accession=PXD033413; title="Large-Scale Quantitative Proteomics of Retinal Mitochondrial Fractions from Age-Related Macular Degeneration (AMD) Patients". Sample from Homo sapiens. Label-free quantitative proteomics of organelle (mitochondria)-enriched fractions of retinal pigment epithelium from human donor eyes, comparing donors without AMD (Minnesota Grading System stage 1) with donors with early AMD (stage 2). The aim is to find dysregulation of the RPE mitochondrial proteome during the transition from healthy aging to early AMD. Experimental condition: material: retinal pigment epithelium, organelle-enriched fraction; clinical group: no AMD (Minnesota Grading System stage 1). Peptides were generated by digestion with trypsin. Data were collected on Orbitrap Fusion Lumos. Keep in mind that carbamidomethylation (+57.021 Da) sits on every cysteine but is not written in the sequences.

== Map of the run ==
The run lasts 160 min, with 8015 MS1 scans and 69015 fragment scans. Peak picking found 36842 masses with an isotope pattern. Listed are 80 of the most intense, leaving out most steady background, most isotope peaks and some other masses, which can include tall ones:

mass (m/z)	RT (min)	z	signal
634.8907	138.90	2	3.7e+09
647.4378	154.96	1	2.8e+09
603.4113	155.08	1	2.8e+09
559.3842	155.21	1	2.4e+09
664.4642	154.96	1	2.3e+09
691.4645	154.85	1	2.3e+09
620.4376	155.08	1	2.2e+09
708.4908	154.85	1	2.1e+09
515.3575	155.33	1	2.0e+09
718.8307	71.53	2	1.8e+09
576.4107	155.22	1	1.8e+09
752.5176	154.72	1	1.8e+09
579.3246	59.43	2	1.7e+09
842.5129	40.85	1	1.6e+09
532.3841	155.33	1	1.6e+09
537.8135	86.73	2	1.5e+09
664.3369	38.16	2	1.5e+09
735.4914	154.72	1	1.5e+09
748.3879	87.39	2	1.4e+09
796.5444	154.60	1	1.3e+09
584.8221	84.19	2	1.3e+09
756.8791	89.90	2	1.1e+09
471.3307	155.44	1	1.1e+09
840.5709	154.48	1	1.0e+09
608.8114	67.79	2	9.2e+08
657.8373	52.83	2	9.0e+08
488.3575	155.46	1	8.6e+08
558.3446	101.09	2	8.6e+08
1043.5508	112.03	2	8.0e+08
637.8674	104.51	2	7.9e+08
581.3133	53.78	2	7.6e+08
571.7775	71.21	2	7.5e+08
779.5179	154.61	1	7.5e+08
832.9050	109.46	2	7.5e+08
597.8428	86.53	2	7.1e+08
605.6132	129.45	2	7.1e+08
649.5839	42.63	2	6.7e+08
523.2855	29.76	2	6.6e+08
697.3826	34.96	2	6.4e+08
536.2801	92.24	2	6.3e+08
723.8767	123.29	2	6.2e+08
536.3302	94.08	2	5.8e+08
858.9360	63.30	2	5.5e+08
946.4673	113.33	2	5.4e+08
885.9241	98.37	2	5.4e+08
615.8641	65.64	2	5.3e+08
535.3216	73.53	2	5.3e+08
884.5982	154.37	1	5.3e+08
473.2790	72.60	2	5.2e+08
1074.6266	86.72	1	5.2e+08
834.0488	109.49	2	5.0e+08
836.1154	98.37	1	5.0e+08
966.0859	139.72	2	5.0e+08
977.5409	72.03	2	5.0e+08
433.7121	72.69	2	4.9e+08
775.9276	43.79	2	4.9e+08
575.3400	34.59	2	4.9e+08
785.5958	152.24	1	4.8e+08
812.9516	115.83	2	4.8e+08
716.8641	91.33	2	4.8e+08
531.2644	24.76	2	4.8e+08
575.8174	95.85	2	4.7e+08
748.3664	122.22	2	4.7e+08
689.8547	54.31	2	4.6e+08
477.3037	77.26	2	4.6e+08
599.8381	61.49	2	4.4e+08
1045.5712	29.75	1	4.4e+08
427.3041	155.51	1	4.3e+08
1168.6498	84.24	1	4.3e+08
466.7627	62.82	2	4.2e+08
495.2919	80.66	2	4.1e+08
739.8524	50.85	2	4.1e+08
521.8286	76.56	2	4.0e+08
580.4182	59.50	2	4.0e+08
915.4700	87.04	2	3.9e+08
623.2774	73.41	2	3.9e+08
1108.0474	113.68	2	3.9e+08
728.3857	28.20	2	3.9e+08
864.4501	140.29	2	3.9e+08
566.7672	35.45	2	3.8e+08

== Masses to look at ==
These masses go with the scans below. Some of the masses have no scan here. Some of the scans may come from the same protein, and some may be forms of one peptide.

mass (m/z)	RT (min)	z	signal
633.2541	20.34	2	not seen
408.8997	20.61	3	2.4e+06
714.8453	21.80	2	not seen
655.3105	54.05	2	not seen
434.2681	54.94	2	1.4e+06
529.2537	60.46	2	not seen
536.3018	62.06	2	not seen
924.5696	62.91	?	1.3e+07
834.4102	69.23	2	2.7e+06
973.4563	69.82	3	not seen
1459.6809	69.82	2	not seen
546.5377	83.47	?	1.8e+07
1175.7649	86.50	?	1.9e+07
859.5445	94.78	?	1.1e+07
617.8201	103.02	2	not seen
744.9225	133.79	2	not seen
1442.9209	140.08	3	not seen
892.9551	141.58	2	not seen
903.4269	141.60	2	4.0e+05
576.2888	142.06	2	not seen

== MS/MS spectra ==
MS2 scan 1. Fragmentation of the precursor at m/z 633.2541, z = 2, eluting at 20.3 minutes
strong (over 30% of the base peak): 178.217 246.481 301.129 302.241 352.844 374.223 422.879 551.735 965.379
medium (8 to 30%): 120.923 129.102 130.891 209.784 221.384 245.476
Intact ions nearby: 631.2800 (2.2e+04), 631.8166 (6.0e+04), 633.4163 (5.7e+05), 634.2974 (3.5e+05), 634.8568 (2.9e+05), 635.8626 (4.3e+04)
Likeliest peptide: YHCENPASCK
Est. probability: 0.60
Annotated peaks: y8 965.379, y9++ +H 551.735, b2 +YH 301.129, y1-H2O 129.102

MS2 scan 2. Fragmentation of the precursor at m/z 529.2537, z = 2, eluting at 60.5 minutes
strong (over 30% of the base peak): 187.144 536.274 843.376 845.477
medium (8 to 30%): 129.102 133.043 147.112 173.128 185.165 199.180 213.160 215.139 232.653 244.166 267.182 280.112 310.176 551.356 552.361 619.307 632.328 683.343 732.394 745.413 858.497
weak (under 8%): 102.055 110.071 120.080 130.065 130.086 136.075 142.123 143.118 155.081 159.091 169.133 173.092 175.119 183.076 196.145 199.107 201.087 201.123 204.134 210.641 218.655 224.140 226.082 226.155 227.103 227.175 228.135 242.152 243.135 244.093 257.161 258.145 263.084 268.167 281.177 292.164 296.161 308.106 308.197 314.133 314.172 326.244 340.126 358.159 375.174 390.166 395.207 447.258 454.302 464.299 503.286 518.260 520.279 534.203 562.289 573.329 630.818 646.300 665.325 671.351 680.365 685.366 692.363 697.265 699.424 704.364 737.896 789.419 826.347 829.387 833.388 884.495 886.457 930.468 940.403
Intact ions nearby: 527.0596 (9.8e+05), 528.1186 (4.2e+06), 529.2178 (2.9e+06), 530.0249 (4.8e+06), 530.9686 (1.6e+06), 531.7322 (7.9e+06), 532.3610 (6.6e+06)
Likeliest peptide: TICFPEYK
Est. probability: 0.98
Annotated peaks: y1 +K 147.112, y2 +Y 310.176, y4 +PE 536.274, y5 +F 683.343, y6 +C 843.376, b2 +TI 215.139, b3 +C 375.174, y1-H2O 129.102, y1-NH3 130.086, y2-H2O 292.164, y4-H2O 518.260, y5-H2O 665.325, y6-NH3 826.347, a2 187.144, internal-PEY 390.166, internal-CFPE 534.203, imm. E 102.055, imm. F 120.080, imm. C(cam) 133.043, imm. Y 136.075

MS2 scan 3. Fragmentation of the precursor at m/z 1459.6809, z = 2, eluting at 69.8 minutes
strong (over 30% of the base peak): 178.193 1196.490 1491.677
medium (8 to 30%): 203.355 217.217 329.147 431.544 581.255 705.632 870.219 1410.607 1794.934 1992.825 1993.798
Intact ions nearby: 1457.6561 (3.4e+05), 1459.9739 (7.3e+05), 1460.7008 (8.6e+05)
Likeliest peptide: VVAQEAQSLGGQCVPVVCDSSQESEVR
Est. probability: 0.60
Annotated peaks: y10 1196.490, y13 +PVV 1491.677, internal-AQE 329.147

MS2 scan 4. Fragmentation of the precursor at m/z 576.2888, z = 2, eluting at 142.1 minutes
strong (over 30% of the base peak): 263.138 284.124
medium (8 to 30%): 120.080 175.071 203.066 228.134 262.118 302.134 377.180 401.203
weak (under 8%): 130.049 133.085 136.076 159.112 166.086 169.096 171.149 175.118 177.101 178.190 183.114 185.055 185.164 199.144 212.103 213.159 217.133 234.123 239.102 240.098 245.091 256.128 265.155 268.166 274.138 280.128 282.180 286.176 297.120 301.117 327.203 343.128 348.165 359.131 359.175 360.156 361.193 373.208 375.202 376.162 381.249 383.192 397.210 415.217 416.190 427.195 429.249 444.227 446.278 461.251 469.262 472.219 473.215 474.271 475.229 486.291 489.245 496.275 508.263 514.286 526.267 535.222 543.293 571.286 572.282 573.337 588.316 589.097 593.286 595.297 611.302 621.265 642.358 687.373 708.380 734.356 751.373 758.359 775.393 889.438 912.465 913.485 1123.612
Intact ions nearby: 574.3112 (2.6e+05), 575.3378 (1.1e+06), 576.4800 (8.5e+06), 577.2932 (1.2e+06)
Likeliest peptide: DSVVLNFNPF
Est. probability: 0.99
Annotated peaks: y1 +F 166.086, y2 +P 263.138, y3 +N 377.180, y6 +LNF 751.373, b2 +DS 203.066, b3 +V 302.134, b4 +V 401.203, b5 +L 514.286, b7 +NF 775.393, b8 +N 889.438, y3-NH3 360.156, y5-NH3 621.265, y6-NH3 734.356, b2-H2O 185.055, b3-H2O 284.124, b4-H2O 383.192, b5-H2O 496.275, b6-NH3 611.302, a2 175.071, a3 274.138, a4 373.208, a5 486.291, internal-VV-CO 171.149, internal-VL-CO 185.164, internal-VV 199.144, internal-NP 212.103, internal-VL 213.159, internal-LN 228.134, internal-NF-CO 234.123, internal-NF 262.118, internal-SVV-H2O 268.166, internal-SVV 286.176, internal-VLN 327.203, internal-LNF 375.202, internal-NFN 376.162, internal-NFNP 473.215, internal-VLNF 474.271, internal-LNFN 489.245, imm. F 120.080

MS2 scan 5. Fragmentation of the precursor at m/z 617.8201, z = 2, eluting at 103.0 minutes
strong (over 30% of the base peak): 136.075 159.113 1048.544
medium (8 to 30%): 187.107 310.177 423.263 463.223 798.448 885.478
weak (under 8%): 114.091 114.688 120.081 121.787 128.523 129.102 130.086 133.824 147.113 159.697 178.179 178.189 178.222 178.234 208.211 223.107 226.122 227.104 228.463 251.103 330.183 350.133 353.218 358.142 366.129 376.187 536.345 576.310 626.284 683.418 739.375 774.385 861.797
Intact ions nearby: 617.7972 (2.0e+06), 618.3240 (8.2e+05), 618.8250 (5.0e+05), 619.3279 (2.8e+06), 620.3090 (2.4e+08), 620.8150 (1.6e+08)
Likeliest peptide: SVYSDFLLYK
Est. probability: 0.99
Annotated peaks: y1 +K 147.113, y2 +Y 310.177, y3 +L 423.263, y4 +L 536.345, y5 +F 683.418, y6 +D 798.448, y7 +S 885.478, y8 +Y 1048.544, b2 +SV 187.107, y1-H2O 129.102, y1-NH3 130.086, a2 159.113, internal-YS-CO 223.107, internal-YS 251.103, internal-YSD 366.129, internal-DFL 376.187, internal-SDFL 463.223, imm. F 120.081, imm. Y 136.075

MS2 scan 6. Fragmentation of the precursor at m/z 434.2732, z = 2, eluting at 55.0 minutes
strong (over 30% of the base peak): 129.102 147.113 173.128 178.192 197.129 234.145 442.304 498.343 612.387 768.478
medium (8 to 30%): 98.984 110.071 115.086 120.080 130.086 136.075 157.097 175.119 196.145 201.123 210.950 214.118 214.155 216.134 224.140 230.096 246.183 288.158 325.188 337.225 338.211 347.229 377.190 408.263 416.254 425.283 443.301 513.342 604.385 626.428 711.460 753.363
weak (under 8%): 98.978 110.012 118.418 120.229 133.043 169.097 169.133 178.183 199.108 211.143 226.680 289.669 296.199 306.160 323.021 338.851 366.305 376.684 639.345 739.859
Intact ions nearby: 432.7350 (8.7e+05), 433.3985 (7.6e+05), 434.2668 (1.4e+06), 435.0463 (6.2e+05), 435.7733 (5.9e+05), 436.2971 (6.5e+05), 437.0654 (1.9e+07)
Likeliest peptide: VGVNPLLR
Est. probability: 0.99
Annotated peaks: y1 +R 175.119, y4 +PLL 498.343, y5 +N 612.387, y6 +V 711.460, y7 +G 768.478, b2 +VG 157.097, a2 129.102, internal-NPL 325.188

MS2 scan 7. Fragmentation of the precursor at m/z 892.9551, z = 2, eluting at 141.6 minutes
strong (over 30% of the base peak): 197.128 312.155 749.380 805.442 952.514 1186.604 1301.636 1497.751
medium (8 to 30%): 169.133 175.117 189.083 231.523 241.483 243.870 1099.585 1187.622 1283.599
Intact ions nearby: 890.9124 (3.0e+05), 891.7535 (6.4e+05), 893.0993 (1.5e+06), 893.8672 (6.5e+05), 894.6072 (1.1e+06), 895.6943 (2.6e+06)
Likeliest peptide: TSVPVDSFFSLLTSER
Est. probability: 0.99
Annotated peaks: y1 +R 175.117, y7 805.442, y8 +F 952.514, y9 +F 1099.585, y10 +S 1186.604, y11 +D 1301.636, y13 +PV 1497.751, y13++ 749.380, b2 +TS 189.083, internal-VP-CO 169.133, internal-VP 197.128, internal-PVD 312.155

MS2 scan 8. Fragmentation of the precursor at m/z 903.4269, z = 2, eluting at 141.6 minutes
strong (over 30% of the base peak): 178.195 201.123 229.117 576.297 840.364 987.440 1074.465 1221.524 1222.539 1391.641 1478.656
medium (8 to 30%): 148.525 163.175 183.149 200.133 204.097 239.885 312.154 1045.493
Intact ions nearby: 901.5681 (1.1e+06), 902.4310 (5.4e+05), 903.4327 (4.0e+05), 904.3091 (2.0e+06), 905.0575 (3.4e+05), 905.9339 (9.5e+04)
Likeliest peptide: DLVSGLFSFSSCPFSR
Est. probability: 0.90
Annotated peaks: y7 840.364, y8 +F 987.440, y9 +S 1074.465, y10 +F 1221.524, y12 +GL 1391.641, y13 +S 1478.656, b2 +DL 229.117, a2 201.123

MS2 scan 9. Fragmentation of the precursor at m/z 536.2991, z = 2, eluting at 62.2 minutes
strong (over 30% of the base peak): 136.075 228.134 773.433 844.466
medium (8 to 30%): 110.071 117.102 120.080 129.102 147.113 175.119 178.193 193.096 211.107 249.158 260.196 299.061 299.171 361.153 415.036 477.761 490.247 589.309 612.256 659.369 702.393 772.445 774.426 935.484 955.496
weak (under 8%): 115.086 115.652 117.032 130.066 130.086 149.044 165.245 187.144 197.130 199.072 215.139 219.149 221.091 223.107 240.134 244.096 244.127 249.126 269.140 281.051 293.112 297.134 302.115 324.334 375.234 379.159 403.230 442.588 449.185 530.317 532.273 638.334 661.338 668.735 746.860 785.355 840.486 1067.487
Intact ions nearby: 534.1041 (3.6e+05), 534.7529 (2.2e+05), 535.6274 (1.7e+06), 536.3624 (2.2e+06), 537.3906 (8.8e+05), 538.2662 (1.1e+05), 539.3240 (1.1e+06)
Likeliest peptide: VQAALVWER
Est. probability: 0.99
Annotated peaks: y1 +R 175.119, y4 +VWE 589.309, y5 +L 702.393, y6 +A 773.433, y7 +A 844.466, b2 +VQ 228.134, b3 +A 299.171, y8-NH3 955.496, y8-H2O++ 477.761, b2-NH3 211.107

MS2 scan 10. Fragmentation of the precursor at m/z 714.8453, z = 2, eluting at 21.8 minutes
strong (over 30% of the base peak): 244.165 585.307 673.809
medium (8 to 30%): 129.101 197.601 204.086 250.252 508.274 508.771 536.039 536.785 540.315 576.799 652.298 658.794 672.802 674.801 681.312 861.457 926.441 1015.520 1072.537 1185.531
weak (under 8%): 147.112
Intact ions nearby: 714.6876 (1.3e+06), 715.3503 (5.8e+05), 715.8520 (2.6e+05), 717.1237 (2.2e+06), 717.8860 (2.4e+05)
Likeliest peptide: SGDPGPGPSHPAQPK
Est. probability: 0.99
Annotated peaks: y1 +K 147.112, y2 +P 244.165, y5 +PAQ 540.315, y8 +PSH 861.457, y10 +PG 1015.520, y10++ 508.274, y11 +G 1072.537, y11++ 536.785, y12++ +P 585.307, b13 1185.531, y1-H2O 129.101, y12-NH3++ 576.799, y10++ 13C 508.771

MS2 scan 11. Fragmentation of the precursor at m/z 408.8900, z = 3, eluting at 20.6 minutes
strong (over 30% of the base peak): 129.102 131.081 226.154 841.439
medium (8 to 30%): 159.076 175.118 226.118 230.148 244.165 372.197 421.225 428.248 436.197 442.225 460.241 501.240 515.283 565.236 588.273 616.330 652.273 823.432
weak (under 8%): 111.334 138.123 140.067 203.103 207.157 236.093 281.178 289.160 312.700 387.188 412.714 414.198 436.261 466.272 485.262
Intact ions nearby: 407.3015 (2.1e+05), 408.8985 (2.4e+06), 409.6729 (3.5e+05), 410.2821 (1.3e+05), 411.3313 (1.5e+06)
Likeliest peptide: no confident match

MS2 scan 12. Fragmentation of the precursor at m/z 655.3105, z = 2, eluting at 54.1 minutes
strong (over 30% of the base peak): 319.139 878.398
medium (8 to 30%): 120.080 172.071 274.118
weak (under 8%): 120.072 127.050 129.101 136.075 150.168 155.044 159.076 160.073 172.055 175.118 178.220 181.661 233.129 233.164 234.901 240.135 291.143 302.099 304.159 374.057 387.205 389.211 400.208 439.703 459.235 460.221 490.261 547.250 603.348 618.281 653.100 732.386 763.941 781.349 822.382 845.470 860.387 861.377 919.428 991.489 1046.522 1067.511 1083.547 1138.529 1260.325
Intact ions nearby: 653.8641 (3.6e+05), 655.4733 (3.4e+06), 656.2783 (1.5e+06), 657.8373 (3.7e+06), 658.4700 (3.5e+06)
Likeliest peptide: GNFIPYANEER
Est. probability: 0.99
Annotated peaks: y1 +R 175.118, y2 +E 304.159, y4 +NE 547.250, y5 +A 618.281, y6 +Y 781.349, y7 +P 878.398, y7++ 439.703, y8 +I 991.489, b2 +GN 172.071, b3 +F 319.139, y7-NH3 861.377, b2-NH3 155.044, b8-NH3 860.387, a3 291.143, imm. F 120.080, imm. Y 136.075

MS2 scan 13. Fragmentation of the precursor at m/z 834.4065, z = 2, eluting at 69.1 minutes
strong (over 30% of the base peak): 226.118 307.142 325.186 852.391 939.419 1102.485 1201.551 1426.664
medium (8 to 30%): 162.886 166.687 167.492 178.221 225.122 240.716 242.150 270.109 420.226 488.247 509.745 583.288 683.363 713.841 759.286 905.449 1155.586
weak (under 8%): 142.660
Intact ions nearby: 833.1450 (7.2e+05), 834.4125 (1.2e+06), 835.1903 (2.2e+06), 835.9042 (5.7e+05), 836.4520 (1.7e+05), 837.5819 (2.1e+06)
Likeliest peptide: LQPQVYSPGDYICK
Est. probability: 0.99
Annotated peaks: y2 +CK 307.142, y3 +I 420.226, y4 +Y 583.288, y7 +PGD 852.391, y8 +S 939.419, y9 +Y 1102.485, y10 +V 1201.551, y12 +PQ 1426.664, y12++ 713.841, b2 +LQ 242.150, b2-NH3 225.122, internal-QP 226.118, internal-PGD 270.109, internal-PQV 325.186, internal-PQVY 488.247

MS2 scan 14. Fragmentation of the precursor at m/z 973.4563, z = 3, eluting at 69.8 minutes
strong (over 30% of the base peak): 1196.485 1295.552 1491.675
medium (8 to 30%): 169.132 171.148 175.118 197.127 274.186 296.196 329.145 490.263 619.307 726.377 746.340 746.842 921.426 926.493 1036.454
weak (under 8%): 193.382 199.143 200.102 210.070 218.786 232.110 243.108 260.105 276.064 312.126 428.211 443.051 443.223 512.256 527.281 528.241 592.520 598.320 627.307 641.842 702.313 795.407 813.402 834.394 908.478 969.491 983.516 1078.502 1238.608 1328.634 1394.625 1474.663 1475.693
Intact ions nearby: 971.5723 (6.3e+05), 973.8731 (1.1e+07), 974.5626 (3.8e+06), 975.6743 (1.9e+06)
Likeliest peptide: VVAQEAQSLGGQCVPVVCDSSQESEVR
Est. probability: 0.99
Annotated peaks: y1 +R 175.118, y2 +V 274.186, y4 +SE 490.263, y5 +E 619.307, y7 +SQ 834.394, y8 +S 921.426, y9 +D 1036.454, y10 +C 1196.485, y11 +V 1295.552, y12 +V 1394.625, y13 +P 1491.675, y13++ 746.340, b2 +VV 199.143, b5 +AQE 527.281, b6 +A 598.320, b7 +Q 726.377, b8 +S 813.402, b9 +L 926.493, b10 +G 983.516, b13 +GQC 1328.634, b9-H2O 908.478, a2 171.148, internal-VP-CO 169.132, internal-VP 197.127, internal-AQ 200.102, internal-CV-CO 232.110, internal-GGQ 243.108, internal-CV 260.105, internal-CD 276.064, internal-VPV 296.196, internal-AQE 329.145, internal-VAQE 428.211, y13++ 13C 746.842

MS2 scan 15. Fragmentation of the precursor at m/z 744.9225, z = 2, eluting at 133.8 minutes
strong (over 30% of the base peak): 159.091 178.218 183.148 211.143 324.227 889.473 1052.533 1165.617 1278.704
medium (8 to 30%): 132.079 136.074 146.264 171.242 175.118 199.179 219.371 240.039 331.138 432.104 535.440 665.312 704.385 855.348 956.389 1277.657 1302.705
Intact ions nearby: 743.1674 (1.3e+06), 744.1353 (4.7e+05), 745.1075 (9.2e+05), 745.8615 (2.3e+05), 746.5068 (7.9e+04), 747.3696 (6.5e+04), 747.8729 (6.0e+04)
Likeliest peptide: PLIIYNAIDSLTR
Est. probability: 0.99
Annotated peaks: y1 +R 175.118, y6 704.385, y8 +NA 889.473, y9 +Y 1052.533, y10 +I 1165.617, y11 +I 1278.704, b2 +PL 211.143, b3 +I 324.227, a2 183.148, imm. Y 136.074

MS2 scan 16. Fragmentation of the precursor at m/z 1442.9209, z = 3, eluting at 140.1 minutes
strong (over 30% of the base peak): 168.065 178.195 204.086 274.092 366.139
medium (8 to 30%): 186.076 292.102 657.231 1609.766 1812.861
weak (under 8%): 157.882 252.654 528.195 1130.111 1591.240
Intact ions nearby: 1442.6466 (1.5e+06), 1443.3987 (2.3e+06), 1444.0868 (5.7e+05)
Likeliest peptide: no peptide assigned

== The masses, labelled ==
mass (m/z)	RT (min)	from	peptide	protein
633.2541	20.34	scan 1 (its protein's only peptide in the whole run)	YHCENPASCK (uncertain)	IQSEC3, if the peptide is right (rests on one peptide)
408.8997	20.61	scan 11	not assigned	-
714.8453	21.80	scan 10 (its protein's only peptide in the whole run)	SGDPGPGPSHPAQPK	PROSER2 (rests on one peptide)
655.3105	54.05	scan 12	GNFIPYANEER	ABCA2
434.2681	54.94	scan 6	VGVNPLLR	CNGB1
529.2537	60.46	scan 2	TICFPEYK	GNAZ
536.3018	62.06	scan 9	VQAALVWER	RETREG3
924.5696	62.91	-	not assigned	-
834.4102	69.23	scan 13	LQPQVYSPGDYICK	CNGA1
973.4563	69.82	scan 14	VVAQEAQSLGGQCVPVVCDSSQESEVR	DHRS1
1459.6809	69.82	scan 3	VVAQEAQSLGGQCVPVVCDSSQESEVR (uncertain)	DHRS1, if the peptide is right
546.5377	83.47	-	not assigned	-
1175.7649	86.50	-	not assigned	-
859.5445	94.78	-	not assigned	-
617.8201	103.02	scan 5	SVYSDFLLYK	CTSB
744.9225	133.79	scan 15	PLIIYNAIDSLTR	GNAZ
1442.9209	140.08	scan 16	not assigned	-
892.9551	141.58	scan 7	TSVPVDSFFSLLTSER	ACAD10
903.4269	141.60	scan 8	DLVSGLFSFSSCPFSR	ENTPD2
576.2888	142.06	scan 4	DSVVLNFNPF	CPT2

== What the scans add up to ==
- Scans 2 and 15: 2 peptides of Guanine nucleotide-binding protein G(z) subunit alpha (GNAZ, P19086). These scans cover residues 71-83 and 285-292 of its 355 residues.